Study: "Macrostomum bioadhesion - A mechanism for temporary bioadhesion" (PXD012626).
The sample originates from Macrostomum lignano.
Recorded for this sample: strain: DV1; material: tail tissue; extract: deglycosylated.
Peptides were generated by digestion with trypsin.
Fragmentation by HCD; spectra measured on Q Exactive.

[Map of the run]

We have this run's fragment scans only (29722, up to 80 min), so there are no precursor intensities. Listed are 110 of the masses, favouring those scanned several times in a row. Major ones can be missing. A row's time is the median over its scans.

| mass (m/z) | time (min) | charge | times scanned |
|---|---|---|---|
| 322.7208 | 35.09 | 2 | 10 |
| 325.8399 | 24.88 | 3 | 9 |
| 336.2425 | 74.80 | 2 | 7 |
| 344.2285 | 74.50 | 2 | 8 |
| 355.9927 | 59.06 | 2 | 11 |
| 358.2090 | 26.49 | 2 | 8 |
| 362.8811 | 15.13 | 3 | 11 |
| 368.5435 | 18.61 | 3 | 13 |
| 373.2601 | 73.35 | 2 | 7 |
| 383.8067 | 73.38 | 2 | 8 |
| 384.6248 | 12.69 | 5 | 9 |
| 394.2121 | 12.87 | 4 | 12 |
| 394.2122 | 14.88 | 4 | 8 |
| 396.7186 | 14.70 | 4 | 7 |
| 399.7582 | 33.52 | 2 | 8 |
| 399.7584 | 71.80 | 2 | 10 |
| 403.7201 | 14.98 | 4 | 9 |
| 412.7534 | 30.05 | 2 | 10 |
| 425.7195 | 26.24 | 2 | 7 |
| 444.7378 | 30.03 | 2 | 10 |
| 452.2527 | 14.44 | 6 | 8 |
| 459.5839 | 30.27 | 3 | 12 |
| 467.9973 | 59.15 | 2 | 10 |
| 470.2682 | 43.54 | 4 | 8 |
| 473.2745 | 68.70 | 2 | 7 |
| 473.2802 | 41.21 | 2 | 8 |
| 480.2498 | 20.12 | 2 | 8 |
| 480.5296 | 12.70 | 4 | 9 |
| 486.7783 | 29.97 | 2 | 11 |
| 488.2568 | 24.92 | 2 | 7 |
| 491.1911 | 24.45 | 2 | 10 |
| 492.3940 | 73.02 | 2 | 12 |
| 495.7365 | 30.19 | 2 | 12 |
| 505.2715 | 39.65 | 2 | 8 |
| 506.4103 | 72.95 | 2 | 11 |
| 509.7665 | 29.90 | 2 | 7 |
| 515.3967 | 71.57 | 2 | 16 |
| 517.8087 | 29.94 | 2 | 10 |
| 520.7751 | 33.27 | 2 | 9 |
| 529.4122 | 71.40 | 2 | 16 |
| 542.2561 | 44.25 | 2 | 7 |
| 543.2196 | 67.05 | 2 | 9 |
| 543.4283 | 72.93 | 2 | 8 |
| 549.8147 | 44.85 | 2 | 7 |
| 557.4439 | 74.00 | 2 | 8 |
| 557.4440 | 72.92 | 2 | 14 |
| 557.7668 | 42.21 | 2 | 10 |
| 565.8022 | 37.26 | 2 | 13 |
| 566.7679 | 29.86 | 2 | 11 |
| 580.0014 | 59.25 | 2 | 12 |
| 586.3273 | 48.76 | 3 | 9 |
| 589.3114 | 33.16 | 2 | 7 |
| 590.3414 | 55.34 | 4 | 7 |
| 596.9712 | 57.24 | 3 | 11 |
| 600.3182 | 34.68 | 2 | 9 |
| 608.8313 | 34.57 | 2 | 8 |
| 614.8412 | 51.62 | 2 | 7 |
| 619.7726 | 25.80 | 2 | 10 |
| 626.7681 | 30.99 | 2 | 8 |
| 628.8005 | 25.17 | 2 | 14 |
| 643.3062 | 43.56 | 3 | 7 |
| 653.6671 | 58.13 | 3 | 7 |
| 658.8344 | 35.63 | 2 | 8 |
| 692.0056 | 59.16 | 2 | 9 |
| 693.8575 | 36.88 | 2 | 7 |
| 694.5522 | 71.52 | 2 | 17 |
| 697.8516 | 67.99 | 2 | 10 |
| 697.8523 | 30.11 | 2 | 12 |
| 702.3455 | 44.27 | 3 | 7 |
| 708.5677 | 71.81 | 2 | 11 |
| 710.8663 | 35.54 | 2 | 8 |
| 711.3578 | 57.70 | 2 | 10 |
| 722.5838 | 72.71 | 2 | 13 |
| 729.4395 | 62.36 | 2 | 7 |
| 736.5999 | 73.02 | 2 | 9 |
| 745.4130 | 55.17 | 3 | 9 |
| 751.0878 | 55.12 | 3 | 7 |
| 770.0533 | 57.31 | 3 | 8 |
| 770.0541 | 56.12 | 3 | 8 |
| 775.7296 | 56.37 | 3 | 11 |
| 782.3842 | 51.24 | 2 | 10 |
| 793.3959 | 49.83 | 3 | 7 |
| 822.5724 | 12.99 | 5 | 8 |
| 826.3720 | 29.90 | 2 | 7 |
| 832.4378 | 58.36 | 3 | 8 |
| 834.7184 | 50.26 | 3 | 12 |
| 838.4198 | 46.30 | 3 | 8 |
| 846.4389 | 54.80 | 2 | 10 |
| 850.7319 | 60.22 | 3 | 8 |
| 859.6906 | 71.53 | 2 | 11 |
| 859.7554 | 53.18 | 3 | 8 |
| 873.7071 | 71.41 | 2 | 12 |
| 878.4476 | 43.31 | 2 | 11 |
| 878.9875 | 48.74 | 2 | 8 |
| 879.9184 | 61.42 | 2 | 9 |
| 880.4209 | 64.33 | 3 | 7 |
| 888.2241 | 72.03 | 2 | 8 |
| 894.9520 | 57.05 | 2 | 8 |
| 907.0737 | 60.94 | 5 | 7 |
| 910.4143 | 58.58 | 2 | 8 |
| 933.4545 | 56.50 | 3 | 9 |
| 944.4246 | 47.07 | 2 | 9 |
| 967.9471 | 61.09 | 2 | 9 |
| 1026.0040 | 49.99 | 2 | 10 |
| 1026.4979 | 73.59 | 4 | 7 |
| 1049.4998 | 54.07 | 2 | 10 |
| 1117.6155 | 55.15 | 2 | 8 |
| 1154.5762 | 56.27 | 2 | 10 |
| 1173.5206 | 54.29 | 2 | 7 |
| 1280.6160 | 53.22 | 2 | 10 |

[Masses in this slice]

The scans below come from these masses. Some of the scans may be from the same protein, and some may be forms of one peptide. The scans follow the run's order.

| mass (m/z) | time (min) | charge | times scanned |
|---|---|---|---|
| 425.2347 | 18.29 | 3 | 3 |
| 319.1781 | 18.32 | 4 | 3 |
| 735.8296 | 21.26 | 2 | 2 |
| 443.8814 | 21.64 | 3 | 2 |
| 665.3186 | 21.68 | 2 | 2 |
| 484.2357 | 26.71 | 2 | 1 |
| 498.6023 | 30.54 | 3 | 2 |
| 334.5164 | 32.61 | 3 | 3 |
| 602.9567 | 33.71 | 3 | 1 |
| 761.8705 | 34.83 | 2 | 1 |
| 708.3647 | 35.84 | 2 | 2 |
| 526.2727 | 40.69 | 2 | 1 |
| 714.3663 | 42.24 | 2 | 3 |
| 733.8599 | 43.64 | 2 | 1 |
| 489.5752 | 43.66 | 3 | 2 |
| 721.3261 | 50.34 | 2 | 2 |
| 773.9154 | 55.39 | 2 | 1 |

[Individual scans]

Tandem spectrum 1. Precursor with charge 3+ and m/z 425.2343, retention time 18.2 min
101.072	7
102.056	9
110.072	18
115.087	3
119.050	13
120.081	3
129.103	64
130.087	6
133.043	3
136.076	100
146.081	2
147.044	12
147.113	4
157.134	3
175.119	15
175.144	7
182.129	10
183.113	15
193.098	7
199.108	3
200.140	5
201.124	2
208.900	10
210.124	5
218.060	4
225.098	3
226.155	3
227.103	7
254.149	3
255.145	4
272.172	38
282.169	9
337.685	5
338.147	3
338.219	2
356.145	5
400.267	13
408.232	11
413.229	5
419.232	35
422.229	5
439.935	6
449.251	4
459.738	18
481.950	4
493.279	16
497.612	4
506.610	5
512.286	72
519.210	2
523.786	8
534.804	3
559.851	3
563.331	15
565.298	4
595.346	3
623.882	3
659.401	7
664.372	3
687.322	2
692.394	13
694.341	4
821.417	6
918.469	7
Candidate sequences: {"QVKPEEYKPR": "near certain, 99%"}
Source protein: Uncharacterized protein (BOX15_Mlig019412g3, A0A267DN73)
What each peak is: a1 at 101.072, imm E at 102.056, imm Y at 136.076, y1 at 175.119, int PE-CO at 199.108, a2 at 200.140, b2-H2O at 210.124, int KP at 226.155, int PE at 227.103, y2-NH3 at 255.145, y2 at 272.172, y4++ at 282.169, y5-H2O++ at 337.685, b3-H2O at 338.219, int PEE at 356.145, y3 at 400.267, p-H2O+++ at 419.232, y7++ at 459.738, int PEEY at 519.210, y8++ at 523.786, y4 at 563.331, b5-NH3 at 565.298, b6-NH3 at 694.341, y6 at 821.417, y7 at 918.469

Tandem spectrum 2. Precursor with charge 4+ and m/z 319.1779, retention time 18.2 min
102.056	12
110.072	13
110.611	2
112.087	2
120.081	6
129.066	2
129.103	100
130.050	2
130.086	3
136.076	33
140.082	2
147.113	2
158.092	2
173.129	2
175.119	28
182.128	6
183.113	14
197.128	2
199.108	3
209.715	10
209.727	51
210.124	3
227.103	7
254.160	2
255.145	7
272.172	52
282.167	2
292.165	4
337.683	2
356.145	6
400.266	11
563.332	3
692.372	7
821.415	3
Same neutral mass as scan 1, at another charge and at about the same time. The peaks in common include scan 1's y1, y2, y3, y4, y4++ and y6.
Candidate sequences: {"QVKPEEYKPR": "near certain, 99%"}
Source protein: Uncharacterized protein (BOX15_Mlig019412g3, A0A267DN73)
What each peak is: imm E at 102.056, imm R-NH3 at 112.087, imm Y at 136.076, y1-NH3 at 158.092, y1 at 175.119, b2-H2O at 210.124, y2-H2O at 254.160, y2-NH3 at 255.145, y2 at 272.172, y4++ at 282.167, y5-H2O++ at 337.683, int PEE at 356.145, y3 at 400.266, y4 at 563.332, y5 at 692.372, y6 at 821.415

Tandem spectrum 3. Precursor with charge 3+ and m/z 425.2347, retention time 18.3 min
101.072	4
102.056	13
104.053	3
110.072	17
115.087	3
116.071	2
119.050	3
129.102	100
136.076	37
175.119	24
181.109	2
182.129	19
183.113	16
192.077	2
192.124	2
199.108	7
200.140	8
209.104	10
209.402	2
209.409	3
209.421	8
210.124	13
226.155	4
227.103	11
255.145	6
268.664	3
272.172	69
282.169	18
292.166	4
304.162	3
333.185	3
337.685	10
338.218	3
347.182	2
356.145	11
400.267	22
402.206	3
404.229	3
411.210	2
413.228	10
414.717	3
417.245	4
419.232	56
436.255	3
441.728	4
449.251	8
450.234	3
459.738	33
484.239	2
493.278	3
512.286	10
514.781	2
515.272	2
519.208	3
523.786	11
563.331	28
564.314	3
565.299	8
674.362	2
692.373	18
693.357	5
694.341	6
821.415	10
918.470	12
Same neutral mass as scan 2, at another charge and at about the same time. The peaks in common include scan 2's y1, y2, y3, y4, y4++, y5 and y6.
Candidate sequences: {"QVKPEEYKPR": "near certain, 99%"}
Source protein: Uncharacterized protein (BOX15_Mlig019412g3, A0A267DN73)
What each peak is: a1 at 101.072, imm E at 102.056, imm Y at 136.076, y1 at 175.119, y3-NH3++ at 192.124, int PE-CO at 199.108, a2 at 200.140, b2-H2O at 210.124, int KP at 226.155, int PE at 227.103, y2-NH3 at 255.145, y2 at 272.172, y4++ at 282.169, int YK at 292.166, y5-H2O++ at 337.685, b3-H2O at 338.218, b6-H2O++ at 347.182, int PEE at 356.145, y3 at 400.267, y6-H2O++ at 402.206, y6++ at 411.210, p-H2O+++ at 419.232, b4-NH3 at 436.255, y7++ at 459.738, int KPEE at 484.239, y8-H2O++ at 514.781, y8-NH3++ at 515.272, int PEEY at 519.208, y8++ at 523.786, y4 at 563.331, b5-H2O at 564.314, b5-NH3 at 565.299, y5-H2O at 674.362, y5 at 692.373, b6-H2O at 693.357, b6-NH3 at 694.341, y6 at 821.415, y7 at 918.470

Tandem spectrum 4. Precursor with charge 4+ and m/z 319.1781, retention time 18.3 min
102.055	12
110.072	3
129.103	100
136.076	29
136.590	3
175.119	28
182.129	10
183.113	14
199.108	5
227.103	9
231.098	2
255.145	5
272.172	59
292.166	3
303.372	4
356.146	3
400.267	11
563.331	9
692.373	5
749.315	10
The same precursor as scan 2 and at about the same time. The peaks in common include scan 2's y1, y2, y3, y4 and y5.
Candidate sequences: {"QVKPEEYKPR": "near certain, 99%"}
Source protein: Uncharacterized protein (BOX15_Mlig019412g3, A0A267DN73)
What each peak is: imm E at 102.055, imm Y at 136.076, y2++ at 136.590, y1 at 175.119, int PE-CO at 199.108, int PE at 227.103, y2-NH3 at 255.145, y2 at 272.172, int YK at 292.166, int PEE at 356.146, y3 at 400.267, y4 at 563.331, y5 at 692.373

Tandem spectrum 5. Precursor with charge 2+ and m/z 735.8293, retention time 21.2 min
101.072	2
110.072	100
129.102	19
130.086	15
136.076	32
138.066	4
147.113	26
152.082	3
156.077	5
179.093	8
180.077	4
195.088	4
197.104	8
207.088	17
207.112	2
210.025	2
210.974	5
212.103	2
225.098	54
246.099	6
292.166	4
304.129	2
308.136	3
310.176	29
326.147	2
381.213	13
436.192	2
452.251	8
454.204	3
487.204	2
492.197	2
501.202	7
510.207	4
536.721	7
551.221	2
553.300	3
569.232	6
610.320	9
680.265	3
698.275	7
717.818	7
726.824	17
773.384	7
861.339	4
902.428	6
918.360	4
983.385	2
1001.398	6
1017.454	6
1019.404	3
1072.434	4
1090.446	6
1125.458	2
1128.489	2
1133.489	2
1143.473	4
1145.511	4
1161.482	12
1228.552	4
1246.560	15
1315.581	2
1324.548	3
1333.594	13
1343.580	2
Candidate sequences: {"HSTQDEYGTAAYK": "near certain, 99%"}
Source protein: Uncharacterized protein (BOX15_Mlig019412g3, A0A267DN73)
What each peak is: imm Q at 101.072, imm H at 110.072, y1-H2O at 129.102, y1-NH3 at 130.086, imm Y at 136.076, y1 at 147.113, a2 at 197.104, b2-H2O at 207.088, b2 at 225.098, y2-H2O at 292.166, b3-H2O at 308.136, y2 at 310.176, b3 at 326.147, y3 at 381.213, b4-H2O at 436.192, y4 at 452.251, b4 at 454.204, b9-H2O++ at 501.202, b9++ at 510.207, b10-H2O++ at 536.721, b5-H2O at 551.221, y5 at 553.300, b5 at 569.232, y6 at 610.320, b6-H2O at 680.265, b6 at 698.275, p-H2O++ at 726.824, y7 at 773.384, b7 at 861.339, y8 at 902.428, b8 at 918.360, b9-H2O at 1001.398, y9 at 1017.454, b9 at 1019.404, b10-H2O at 1072.434, b10 at 1090.446, y10-NH3 at 1128.489, a11 at 1133.489, b11-H2O at 1143.473, y10 at 1145.511, b11 at 1161.482, y11-H2O at 1228.552, y11 at 1246.560, y12-H2O at 1315.581, b12 at 1324.548, y12 at 1333.594

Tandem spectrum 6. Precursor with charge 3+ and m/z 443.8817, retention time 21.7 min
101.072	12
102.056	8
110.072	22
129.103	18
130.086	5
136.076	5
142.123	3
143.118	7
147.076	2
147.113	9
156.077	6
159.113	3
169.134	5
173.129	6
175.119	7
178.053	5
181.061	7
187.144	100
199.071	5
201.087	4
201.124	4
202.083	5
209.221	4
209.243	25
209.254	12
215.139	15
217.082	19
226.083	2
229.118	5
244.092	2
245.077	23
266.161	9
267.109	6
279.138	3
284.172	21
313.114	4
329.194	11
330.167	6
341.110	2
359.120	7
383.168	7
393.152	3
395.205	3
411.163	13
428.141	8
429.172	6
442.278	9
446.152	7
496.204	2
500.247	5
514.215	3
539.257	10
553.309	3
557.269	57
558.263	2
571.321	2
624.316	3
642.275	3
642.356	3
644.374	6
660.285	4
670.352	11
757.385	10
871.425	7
Candidate sequences: {"TLDENSIGSEHK": "near certain, 99%"}
Source protein: Uncharacterized protein (BOX15_Mlig019412g3, A0A267DN73)
What each peak is: imm E at 102.056, imm H at 110.072, y1-H2O at 129.103, y1-NH3 at 130.086, y1 at 147.113, int SI-CO at 173.129, a2 at 187.144, int SE-H2O at 199.071, int SI at 201.124, int NS at 202.083, b2 at 215.139, int SE at 217.082, int EN-H2O at 226.083, int LD at 229.118, int EN at 244.092, int DE at 245.077, y2-H2O at 266.161, int EH at 267.109, y5++ at 279.138, y2 at 284.172, b3 at 330.167, int DEN-H2O at 341.110, int DEN at 359.120, y3-H2O at 395.205, int GSEH at 411.163, int DENS at 446.152, y4 at 500.247, y5-H2O at 539.257, y5 at 557.269, b6-H2O at 642.275, b6 at 660.285, y6 at 670.352, y7 at 757.385, y8 at 871.425

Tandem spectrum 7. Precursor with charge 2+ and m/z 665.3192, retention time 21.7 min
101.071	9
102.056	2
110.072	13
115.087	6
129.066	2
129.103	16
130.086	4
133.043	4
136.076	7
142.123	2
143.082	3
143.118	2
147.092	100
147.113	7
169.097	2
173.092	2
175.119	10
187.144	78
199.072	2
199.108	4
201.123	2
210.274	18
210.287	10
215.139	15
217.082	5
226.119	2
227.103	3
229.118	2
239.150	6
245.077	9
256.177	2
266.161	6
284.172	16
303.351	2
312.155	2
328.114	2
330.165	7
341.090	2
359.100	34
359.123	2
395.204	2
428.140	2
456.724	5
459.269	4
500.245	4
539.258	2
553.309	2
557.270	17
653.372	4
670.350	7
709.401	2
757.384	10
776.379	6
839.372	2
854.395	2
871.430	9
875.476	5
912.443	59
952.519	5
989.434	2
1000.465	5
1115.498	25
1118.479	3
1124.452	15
The same neutral mass as scan 6, in a different charge state and at about the same time. Shared peaks include that scan's b3, y1, y2, y4, y5, y6, y7 and y8.
Candidate sequences: {"TLDENSIGSEHK": "near certain, 99%"}
Source protein: Uncharacterized protein (BOX15_Mlig019412g3, A0A267DN73)
What each peak is: imm E at 102.056, imm H at 110.072, y1-H2O at 129.103, y1-NH3 at 130.086, y1 at 147.113, a2 at 187.144, b2 at 215.139, y2-H2O at 266.161, y2 at 284.172, b3-H2O at 312.155, b3 at 330.165, int DEN at 359.123, y3-H2O at 395.204, y4 at 500.245, y5-H2O at 539.258, y5 at 557.270, y6 at 670.350, y7 at 757.384, y8-NH3 at 854.395, y8 at 871.430, y9 at 1000.465, y10 at 1115.498

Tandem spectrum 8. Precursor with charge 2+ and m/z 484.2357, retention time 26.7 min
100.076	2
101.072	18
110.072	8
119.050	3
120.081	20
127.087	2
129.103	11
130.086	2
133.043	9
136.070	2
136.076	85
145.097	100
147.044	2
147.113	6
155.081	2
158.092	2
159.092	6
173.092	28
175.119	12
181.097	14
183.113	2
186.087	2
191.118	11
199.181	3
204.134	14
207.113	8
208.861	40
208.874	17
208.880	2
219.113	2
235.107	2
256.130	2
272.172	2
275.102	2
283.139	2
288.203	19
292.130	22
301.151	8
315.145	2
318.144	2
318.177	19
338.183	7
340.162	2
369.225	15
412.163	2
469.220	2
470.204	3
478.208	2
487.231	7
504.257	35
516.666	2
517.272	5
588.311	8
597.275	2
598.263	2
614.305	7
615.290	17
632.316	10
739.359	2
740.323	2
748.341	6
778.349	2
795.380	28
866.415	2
Candidate sequences: {"TAYQWNGK": "near certain, 99%"}
Source protein: Uncharacterized protein (BOX15_Mlig019412g3, A0A267DN73)
What each peak is: imm Q at 101.072, y1-H2O at 129.103, y1-NH3 at 130.086, imm Y at 136.076, a2 at 145.097, y1 at 147.113, b2-H2O at 155.081, imm W at 159.092, b2 at 173.092, y2 at 204.134, int AY-CO at 207.113, int AY at 235.107, int YQ at 292.130, y3-NH3 at 301.151, int QW at 315.145, b3-H2O at 318.144, y3 at 318.177, int YQW at 478.208, y4-NH3 at 487.231, y4 at 504.257, y5-NH3 at 615.290, y5 at 632.316, y6-NH3 at 778.349, y6 at 795.380, y7 at 866.415

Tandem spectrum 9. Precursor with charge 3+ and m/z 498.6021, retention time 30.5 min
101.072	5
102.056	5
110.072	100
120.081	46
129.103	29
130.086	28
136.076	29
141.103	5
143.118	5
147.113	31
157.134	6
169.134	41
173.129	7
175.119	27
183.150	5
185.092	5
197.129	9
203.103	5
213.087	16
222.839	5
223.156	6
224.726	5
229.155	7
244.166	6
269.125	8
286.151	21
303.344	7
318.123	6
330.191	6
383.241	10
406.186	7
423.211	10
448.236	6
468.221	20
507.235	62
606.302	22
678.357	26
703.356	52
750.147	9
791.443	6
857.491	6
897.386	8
Candidate sequences: {"TTQHPLIPVTAC(cam)R": "near certain, 99%"}
Source protein: Uncharacterized protein (BOX15_Mlig019412g3, A0A267DN73)
What each peak is: imm Q at 101.072, imm H at 110.072, int PV-CO at 169.134, y1 at 175.119, b2-H2O at 185.092, int PV at 197.129, b2 at 203.103, y2-NH3 at 318.123, y3 at 406.186, b4 at 468.221, y4 at 507.235, y5 at 606.302, b6 at 678.357, y6 at 703.356, b7 at 791.443
Probably mixed in: ERHPDFDIVHVK/3 at m/z 497.93, with y1 at 147.113, b2 at 286.151, y3 at 383.241, b3 at 423.211, y7 at 857.491, b7 at 897.386

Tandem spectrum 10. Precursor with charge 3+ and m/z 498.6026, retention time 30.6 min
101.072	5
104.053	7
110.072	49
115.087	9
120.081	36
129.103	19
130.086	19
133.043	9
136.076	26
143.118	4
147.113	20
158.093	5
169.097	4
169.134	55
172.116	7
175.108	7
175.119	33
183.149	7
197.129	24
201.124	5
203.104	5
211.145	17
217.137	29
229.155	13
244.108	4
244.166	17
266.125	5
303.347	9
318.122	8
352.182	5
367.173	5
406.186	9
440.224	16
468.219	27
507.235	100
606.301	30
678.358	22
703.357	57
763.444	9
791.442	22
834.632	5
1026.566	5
The same precursor as scan 9 and at about the same time. Shared peaks include that scan's b4, b6, b7, y1, y3, y4, y5 and y6.
Candidate sequences: {"TTQHPLIPVTAC(cam)R": "near certain, 99%"}
Source protein: Uncharacterized protein (BOX15_Mlig019412g3, A0A267DN73)
What each peak is: imm Q at 101.072, imm H at 110.072, imm C(cam) at 133.043, y1-NH3 at 158.093, int PV-CO at 169.134, a2 at 175.108, y1 at 175.119, int PL-CO at 183.149, int PV at 197.129, int VT at 201.124, b2 at 203.104, int PL at 211.145, int QH at 266.125, y2-NH3 at 318.122, y6++ at 352.182, int TQH at 367.173, y3 at 406.186, a4 at 440.224, b4 at 468.219, y4 at 507.235, y5 at 606.301, b6 at 678.358, y6 at 703.357, a7 at 763.444, b7 at 791.442

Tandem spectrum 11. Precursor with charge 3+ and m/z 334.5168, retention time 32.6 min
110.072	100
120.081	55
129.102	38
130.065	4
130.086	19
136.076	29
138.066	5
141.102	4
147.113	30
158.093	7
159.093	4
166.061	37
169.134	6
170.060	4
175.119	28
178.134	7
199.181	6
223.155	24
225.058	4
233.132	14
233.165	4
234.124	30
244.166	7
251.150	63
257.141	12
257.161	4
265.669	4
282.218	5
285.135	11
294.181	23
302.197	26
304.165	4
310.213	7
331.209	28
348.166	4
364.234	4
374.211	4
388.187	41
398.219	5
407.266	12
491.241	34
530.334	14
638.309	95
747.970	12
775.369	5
Candidate sequences: {"LLHFC(cam)GVR": "near certain, 99%"}
Source protein: Uncharacterized protein (BOX15_Mlig019412g3, A0A267DN73)
What each peak is: imm H at 110.072, imm F at 120.081, y1-NH3 at 158.093, y1 at 175.119, a2 at 199.181, int LH-CO at 223.155, int LH at 251.150, int HF-CO at 257.141, y2-NH3 at 257.161, int HF at 285.135, y3 at 331.209, b3 at 364.234, y6++ at 388.187, int LHF at 398.219, y4 at 491.241, y5 at 638.309, y6 at 775.369

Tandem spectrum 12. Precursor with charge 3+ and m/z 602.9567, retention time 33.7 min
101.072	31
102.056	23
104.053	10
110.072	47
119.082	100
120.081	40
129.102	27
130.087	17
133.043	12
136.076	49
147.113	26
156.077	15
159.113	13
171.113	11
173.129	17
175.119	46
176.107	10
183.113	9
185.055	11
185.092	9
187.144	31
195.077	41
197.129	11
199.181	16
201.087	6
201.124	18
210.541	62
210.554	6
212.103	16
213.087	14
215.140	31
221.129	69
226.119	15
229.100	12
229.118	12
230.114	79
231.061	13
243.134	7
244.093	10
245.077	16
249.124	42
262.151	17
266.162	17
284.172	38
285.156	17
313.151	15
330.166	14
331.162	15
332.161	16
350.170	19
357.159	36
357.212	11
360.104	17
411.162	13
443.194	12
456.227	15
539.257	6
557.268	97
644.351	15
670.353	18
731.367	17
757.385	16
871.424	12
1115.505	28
Against scan 7, this peptide measures about 477.22 Da heavier. Recurring here: scan 7's y1, y2, y5, y6, y7, y8 and y10.
Candidate sequences: {"TQTFTLDENSIGSEHK": "near certain, 99%"}
Source protein: Uncharacterized protein (BOX15_Mlig019412g3, A0A267DN73)
What each peak is: imm Q at 101.072, imm E at 102.056, imm H at 110.072, imm F at 120.081, y1-H2O at 129.102, y1-NH3 at 130.087, y1 at 147.113, b2-H2O at 212.103, b2-NH3 at 213.087, b2 at 230.114, y2-H2O at 266.162, y2 at 284.172, b3-H2O at 313.151, int TLD at 330.166, b3 at 331.162, int TFT-H2O at 332.161, int TFT at 350.170, int GSEH at 411.162, y5-H2O at 539.257, y5 at 557.268, y6 at 670.353, y7 at 757.385, y8 at 871.424, y10 at 1115.505

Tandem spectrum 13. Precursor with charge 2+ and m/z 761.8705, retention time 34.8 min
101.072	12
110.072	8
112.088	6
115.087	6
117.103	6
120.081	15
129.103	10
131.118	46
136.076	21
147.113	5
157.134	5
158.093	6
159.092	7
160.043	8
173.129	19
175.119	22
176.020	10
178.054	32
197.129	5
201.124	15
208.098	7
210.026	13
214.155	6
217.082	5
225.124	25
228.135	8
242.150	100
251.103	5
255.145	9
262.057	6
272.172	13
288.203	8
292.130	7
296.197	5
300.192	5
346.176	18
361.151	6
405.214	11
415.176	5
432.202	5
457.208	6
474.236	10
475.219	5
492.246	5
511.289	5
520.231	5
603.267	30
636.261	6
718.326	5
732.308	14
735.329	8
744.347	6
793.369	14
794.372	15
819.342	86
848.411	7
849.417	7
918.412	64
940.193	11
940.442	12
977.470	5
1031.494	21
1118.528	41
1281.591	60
Candidate sequences: {"LQYSLVSEGNC(cam)PR": "near certain, 99%"}
Source protein: Uncharacterized protein (BOX15_Mlig019412g3, A0A267DN73)
What each peak is: imm Q at 101.072, imm R-NH3 at 112.088, imm Y at 136.076, y1-NH3 at 158.093, int SL-CO at 173.129, y1 at 175.119, int SL at 201.124, a2 at 214.155, int SE at 217.082, b2-NH3 at 225.124, b2 at 242.150, int YS at 251.103, y2-NH3 at 255.145, y2 at 272.172, int QY at 292.130, int SLV at 300.192, b3 at 405.214, y3-NH3 at 415.176, y3 at 432.202, b4-H2O at 474.236, b4-NH3 at 475.219, b4 at 492.246, y5 at 603.267, y6 at 732.308, y7 at 819.342, y8 at 918.412, y9 at 1031.494, y10 at 1118.528, y11 at 1281.591

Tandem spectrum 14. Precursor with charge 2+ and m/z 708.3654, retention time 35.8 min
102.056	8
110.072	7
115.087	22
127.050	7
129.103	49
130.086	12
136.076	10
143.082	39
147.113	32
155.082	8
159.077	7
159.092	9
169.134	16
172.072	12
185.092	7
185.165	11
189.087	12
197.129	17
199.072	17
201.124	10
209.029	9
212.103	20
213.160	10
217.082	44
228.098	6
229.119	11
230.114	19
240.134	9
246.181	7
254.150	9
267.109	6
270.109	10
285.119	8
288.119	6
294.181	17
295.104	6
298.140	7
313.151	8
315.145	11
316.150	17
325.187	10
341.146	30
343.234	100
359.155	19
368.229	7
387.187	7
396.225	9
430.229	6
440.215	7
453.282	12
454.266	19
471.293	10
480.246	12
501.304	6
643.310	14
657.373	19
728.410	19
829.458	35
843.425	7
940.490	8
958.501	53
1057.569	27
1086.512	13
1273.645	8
Candidate sequences: {"AASEVETAWQPVK": "near certain, 99%"}
Source protein: Uncharacterized protein (BOX15_Mlig019412g3, A0A267DN73)
What each peak is: imm E at 102.056, a2 at 115.087, y1-H2O at 129.103, y1-NH3 at 130.086, b2 at 143.082, y1 at 147.113, int AS at 159.077, imm W at 159.092, int PV-CO at 169.134, int SE-CO at 189.087, int PV at 197.129, int SE-H2O at 199.072, int EV-CO at 201.124, b3-H2O at 212.103, int SE at 217.082, int EV at 229.119, b3 at 230.114, y2 at 246.181, int ASE-H2O at 270.109, int ASE at 288.119, int SEV-H2O at 298.140, int WQ at 315.145, int SEV at 316.150, int QPV at 325.187, b4-H2O at 341.146, y3 at 343.234, b4 at 359.155, int ASEV at 387.187, b5-H2O at 440.215, y4-H2O at 453.282, y4-NH3 at 454.266, y4 at 471.293, y5 at 657.373, y6 at 728.410, y7 at 829.458, y8-H2O at 940.490, y8 at 958.501, y9 at 1057.569, y11 at 1273.645

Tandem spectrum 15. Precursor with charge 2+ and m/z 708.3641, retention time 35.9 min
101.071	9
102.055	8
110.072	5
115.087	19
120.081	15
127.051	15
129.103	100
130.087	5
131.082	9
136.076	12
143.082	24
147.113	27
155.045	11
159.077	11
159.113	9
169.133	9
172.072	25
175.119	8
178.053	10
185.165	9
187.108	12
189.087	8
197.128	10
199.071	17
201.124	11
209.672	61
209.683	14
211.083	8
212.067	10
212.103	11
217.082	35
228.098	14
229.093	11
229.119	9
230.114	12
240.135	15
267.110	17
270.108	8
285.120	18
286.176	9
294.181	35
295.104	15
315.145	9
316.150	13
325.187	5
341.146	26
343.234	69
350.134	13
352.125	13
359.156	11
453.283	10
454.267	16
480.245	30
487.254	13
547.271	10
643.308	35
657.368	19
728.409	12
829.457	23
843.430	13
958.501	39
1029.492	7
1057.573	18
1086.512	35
The same precursor as scan 14 and at about the same time. Shared peaks include that scan's b4, y1, y3, y5, y6, y7, y8 and y9.
Candidate sequences: {"AASEVETAWQPVK": "near certain, 99%"}
Source protein: Uncharacterized protein (BOX15_Mlig019412g3, A0A267DN73)
What each peak is: imm Q at 101.071, imm E at 102.055, a2 at 115.087, y1-H2O at 129.103, y1-NH3 at 130.087, b2 at 143.082, y1 at 147.113, b3-H2O at 212.103, b3 at 230.114, int SEV at 316.150, int QPV at 325.187, b4-H2O at 341.146, y3 at 343.234, b4 at 359.156, y4-H2O at 453.283, y4-NH3 at 454.267, y5 at 657.368, y6 at 728.409, y7 at 829.457, y8 at 958.501, y9 at 1057.573

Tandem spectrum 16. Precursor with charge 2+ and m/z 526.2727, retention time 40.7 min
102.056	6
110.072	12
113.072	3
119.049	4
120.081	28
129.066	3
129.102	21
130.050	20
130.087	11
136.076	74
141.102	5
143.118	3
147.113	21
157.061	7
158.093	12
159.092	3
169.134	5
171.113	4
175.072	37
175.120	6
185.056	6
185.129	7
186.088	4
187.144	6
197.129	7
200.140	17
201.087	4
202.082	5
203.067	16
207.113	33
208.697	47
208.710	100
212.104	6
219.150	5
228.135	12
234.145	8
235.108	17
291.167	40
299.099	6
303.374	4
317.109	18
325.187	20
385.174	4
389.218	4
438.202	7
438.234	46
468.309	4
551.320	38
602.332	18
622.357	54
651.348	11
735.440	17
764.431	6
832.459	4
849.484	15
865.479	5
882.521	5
Candidate sequences: {"DSNLALFGSK": "very likely, 90%"}
Source protein: Uncharacterized protein (BOX15_Mlig019412g3, A0A267DN73)
What each peak is: imm F at 120.081, y1-H2O at 129.102, y1-NH3 at 130.087, y1 at 147.113, a2 at 175.072, b2-H2O at 185.056, b2 at 203.067, y2 at 234.145, y3 at 291.167, b3-H2O at 299.099, b3 at 317.109, int ALFG at 389.218, y4 at 438.234, y5 at 551.320, y6 at 622.357, y7 at 735.440, y8-NH3 at 832.459, y8 at 849.484

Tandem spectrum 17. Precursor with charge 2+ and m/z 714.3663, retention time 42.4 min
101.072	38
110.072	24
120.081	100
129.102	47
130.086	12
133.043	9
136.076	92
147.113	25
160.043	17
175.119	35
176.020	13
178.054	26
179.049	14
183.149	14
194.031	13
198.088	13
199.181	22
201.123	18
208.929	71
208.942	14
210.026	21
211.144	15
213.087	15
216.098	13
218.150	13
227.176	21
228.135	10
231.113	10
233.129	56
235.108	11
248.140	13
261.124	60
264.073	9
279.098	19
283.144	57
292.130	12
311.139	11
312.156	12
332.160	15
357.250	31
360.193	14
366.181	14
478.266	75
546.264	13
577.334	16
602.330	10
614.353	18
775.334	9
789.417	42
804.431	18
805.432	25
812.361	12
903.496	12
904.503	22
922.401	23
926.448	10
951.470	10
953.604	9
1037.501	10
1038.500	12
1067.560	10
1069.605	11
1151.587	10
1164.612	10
Candidate sequences: {"FYQSLPDVPYAK": "near certain, 99%"}
Source protein: Uncharacterized protein (BOX15_Mlig019412g3, A0A267DN73)
What each peak is: imm Q at 101.072, imm F at 120.081, y1-H2O at 129.102, y1-NH3 at 130.086, imm Y at 136.076, y1 at 147.113, y2-NH3 at 201.123, y2 at 218.150, a2 at 283.144, b2 at 311.139, int PDV at 312.156, int PYA at 332.160, int VPY at 360.193, y4 at 478.266, y5 at 577.334, y7 at 789.417

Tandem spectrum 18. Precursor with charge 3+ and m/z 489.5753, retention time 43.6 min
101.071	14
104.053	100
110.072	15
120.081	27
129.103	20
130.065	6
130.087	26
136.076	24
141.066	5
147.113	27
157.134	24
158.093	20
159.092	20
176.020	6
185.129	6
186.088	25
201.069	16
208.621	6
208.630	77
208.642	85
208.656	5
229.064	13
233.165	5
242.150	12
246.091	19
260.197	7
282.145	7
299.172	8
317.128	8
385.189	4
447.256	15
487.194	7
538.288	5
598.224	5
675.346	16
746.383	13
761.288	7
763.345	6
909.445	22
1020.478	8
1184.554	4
Candidate sequences: {"MNALQYAHDYLK": "near certain, 99%"}
Source protein: Uncharacterized protein (BOX15_Mlig019412g3, A0A267DN73)
What each peak is: imm Q at 101.071, imm M at 104.053, imm H at 110.072, y1-H2O at 129.103, y1-NH3 at 130.087, imm Y at 136.076, y1 at 147.113, int AL-CO at 157.134, int NA-CO at 158.093, int AL at 185.129, int NA at 186.088, b2-NH3 at 229.064, int LQ at 242.150, b2 at 246.091, y2 at 260.197, int NAL at 299.172, b3 at 317.128, int YAHD at 487.194, y4 at 538.288, y5 at 675.346, y6 at 746.383, y7 at 909.445, y8-NH3 at 1020.478

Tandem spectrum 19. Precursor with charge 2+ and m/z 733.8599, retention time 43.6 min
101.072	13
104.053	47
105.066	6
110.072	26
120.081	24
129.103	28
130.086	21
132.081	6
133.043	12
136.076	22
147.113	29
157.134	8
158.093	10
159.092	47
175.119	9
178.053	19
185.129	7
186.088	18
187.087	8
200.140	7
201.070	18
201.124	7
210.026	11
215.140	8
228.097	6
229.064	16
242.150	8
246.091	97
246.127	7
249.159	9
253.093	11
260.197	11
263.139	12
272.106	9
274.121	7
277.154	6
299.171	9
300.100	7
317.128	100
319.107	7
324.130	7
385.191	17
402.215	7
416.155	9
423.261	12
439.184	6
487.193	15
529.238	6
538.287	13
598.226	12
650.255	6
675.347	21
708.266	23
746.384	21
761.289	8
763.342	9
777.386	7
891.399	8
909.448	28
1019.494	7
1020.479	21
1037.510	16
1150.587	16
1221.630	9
Same neutral mass as scan 18, in a different charge state and at about the same time. Recurring here: scan 18's b2, b3, y1, y2, y4, y5, y6 and y7.
Candidate sequences: {"MNALQYAHDYLK": "near certain, 99%"}
Source protein: Uncharacterized protein (BOX15_Mlig019412g3, A0A267DN73)
What each peak is: imm Q at 101.072, imm M at 104.053, imm H at 110.072, y1-H2O at 129.103, y1-NH3 at 130.086, imm Y at 136.076, y1 at 147.113, int AL-CO at 157.134, int NA-CO at 158.093, int AL at 185.129, int NA at 186.088, b2-NH3 at 229.064, int LQ at 242.150, b2 at 246.091, int YL-CO at 249.159, int HD at 253.093, y2 at 260.197, int YL at 277.154, int NAL at 299.171, b3-NH3 at 300.100, b3 at 317.128, int AHD at 324.130, int HDY at 416.155, y3 at 423.261, int YAHD at 487.193, int HDYL at 529.238, y4 at 538.287, y5 at 675.347, y6 at 746.384, y7 at 909.448, y8-H2O at 1019.494, y8-NH3 at 1020.479, y8 at 1037.510, y9 at 1150.587, y10 at 1221.630

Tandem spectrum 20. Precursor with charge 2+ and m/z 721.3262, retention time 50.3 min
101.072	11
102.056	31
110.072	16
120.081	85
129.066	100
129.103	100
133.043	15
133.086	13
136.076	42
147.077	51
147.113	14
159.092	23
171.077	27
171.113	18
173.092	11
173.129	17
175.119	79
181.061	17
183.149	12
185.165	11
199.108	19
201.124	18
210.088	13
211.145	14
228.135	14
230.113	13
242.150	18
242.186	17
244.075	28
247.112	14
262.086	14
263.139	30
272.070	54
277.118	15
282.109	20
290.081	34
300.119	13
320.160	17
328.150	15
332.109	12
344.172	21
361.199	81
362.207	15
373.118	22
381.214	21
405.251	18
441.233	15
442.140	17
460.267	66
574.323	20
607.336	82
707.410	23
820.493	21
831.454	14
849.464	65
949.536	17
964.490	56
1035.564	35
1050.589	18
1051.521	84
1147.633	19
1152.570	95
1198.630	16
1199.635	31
Candidate sequences: {"EC(cam)TSDELFVWR": "near certain, 99%"}
Source protein: Uncharacterized protein (BOX15_Mlig019412g3, A0A267DN73)
What each peak is: a1 at 102.056, imm F at 120.081, imm C(cam) at 133.043, imm W at 159.092, y1 at 175.119, a2 at 262.086, b2-H2O at 272.070, b2 at 290.081, int SDE at 332.109, y2-NH3 at 344.172, y2 at 361.199, b3-H2O at 373.118, y3 at 460.267, y4 at 607.336, y6-H2O at 831.454, y6 at 849.464, y7 at 964.490, y8 at 1051.521, y9 at 1152.570

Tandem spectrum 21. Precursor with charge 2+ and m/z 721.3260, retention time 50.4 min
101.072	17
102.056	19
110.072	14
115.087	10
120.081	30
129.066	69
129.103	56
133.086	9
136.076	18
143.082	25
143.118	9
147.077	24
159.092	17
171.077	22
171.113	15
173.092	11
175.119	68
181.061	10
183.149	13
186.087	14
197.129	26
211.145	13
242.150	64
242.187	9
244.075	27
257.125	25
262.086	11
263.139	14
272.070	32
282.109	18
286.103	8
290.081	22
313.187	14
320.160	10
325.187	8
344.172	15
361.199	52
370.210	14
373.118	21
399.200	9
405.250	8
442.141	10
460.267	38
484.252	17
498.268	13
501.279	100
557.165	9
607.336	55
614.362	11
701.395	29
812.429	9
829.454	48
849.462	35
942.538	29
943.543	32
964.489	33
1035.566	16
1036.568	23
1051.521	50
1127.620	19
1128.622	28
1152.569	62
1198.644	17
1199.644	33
Same precursor as scan 20 and at about the same time. The peaks in common include that scan's y1, y2, y3, y4, y6, y7, y8 and y9.
Candidate sequences: {"EC(cam)TSDELFVWR": "near certain, 99%"}
Source protein: Uncharacterized protein (BOX15_Mlig019412g3, A0A267DN73)
What each peak is: a1 at 102.056, imm F at 120.081, imm W at 159.092, y1 at 175.119, a2 at 262.086, b2-H2O at 272.070, b2 at 290.081, y2-NH3 at 344.172, y2 at 361.199, b3-H2O at 373.118, y3 at 460.267, y4 at 607.336, y6 at 849.462, y7 at 964.489, y8 at 1051.521, y9 at 1152.569

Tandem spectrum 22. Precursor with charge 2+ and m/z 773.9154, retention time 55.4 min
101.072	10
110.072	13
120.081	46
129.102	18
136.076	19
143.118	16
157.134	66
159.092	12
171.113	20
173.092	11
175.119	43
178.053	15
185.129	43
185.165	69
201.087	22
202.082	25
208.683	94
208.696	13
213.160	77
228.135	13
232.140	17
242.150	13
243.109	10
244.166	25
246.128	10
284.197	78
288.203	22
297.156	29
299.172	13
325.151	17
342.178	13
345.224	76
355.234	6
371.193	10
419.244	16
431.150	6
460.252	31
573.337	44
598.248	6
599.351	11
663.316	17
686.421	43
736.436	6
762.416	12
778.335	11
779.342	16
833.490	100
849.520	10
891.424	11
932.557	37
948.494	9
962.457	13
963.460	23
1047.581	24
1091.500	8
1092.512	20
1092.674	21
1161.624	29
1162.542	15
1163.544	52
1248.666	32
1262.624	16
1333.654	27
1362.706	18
Candidate sequences: {"ALNSNDVFILDLGR": "near certain, 99%"}
Source protein: Uncharacterized protein (BOX15_Mlig019412g3, A0A267DN73)
What each peak is: imm F at 120.081, int LG-CO at 143.118, a2 at 157.134, int LG at 171.113, y1 at 175.119, b2 at 185.129, int NS at 202.082, int LN at 228.135, y2 at 232.140, b3 at 299.172, y3 at 345.224, int NSND at 431.150, y4 at 460.252, y5 at 573.337, b6-NH3 at 598.248, y6 at 686.421, y7 at 833.490, y8 at 932.557, y9 at 1047.581, y10 at 1161.624, y11 at 1248.666, y12 at 1362.706

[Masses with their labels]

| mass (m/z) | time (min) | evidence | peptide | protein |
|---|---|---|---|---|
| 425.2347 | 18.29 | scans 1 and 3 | QVKPEEYKPR | Uncharacterized protein (A0A267DN73) |
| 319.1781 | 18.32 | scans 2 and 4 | QVKPEEYKPR | Uncharacterized protein (A0A267DN73) |
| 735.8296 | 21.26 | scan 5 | HSTQDEYGTAAYK | Uncharacterized protein (A0A267DN73) |
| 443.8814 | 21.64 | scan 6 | TLDENSIGSEHK | Uncharacterized protein (A0A267DN73) |
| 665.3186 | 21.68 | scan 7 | TLDENSIGSEHK | Uncharacterized protein (A0A267DN73) |
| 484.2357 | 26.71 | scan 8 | TAYQWNGK | Uncharacterized protein (A0A267DN73) |
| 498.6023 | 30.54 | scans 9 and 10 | TTQHPLIPVTAC(cam)R | Uncharacterized protein (A0A267DN73) |
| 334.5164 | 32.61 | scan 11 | LLHFC(cam)GVR | Uncharacterized protein (A0A267DN73) |
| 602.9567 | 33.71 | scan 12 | TQTFTLDENSIGSEHK | Uncharacterized protein (A0A267DN73) |
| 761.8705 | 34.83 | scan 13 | LQYSLVSEGNC(cam)PR | Uncharacterized protein (A0A267DN73) |
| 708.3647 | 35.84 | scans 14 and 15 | AASEVETAWQPVK | Uncharacterized protein (A0A267DN73) |
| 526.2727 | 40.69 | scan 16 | DSNLALFGSK | Uncharacterized protein (A0A267DN73) |
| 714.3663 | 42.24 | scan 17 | FYQSLPDVPYAK | Uncharacterized protein (A0A267DN73) |
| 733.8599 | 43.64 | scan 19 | MNALQYAHDYLK | Uncharacterized protein (A0A267DN73) |
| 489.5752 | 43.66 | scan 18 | MNALQYAHDYLK | Uncharacterized protein (A0A267DN73) |
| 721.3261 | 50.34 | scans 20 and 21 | EC(cam)TSDELFVWR | Uncharacterized protein (A0A267DN73) |
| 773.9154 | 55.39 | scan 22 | ALNSNDVFILDLGR | Uncharacterized protein (A0A267DN73) |

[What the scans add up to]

- Scans 1, 2, 3, 4, 5, 6, 7, 8, 9, 10, 11, 12, 13, 14, 15, 16, 17, 18, 19, 20, 21 and 22: 14 peptides of Uncharacterized protein (BOX15_Mlig019412g3, A0A267DN73). These scans cover residues 11-20, 28-51, 99-111, 157-174, 188-209, 234-261, 287-299 and 330-354 of its 367 residues.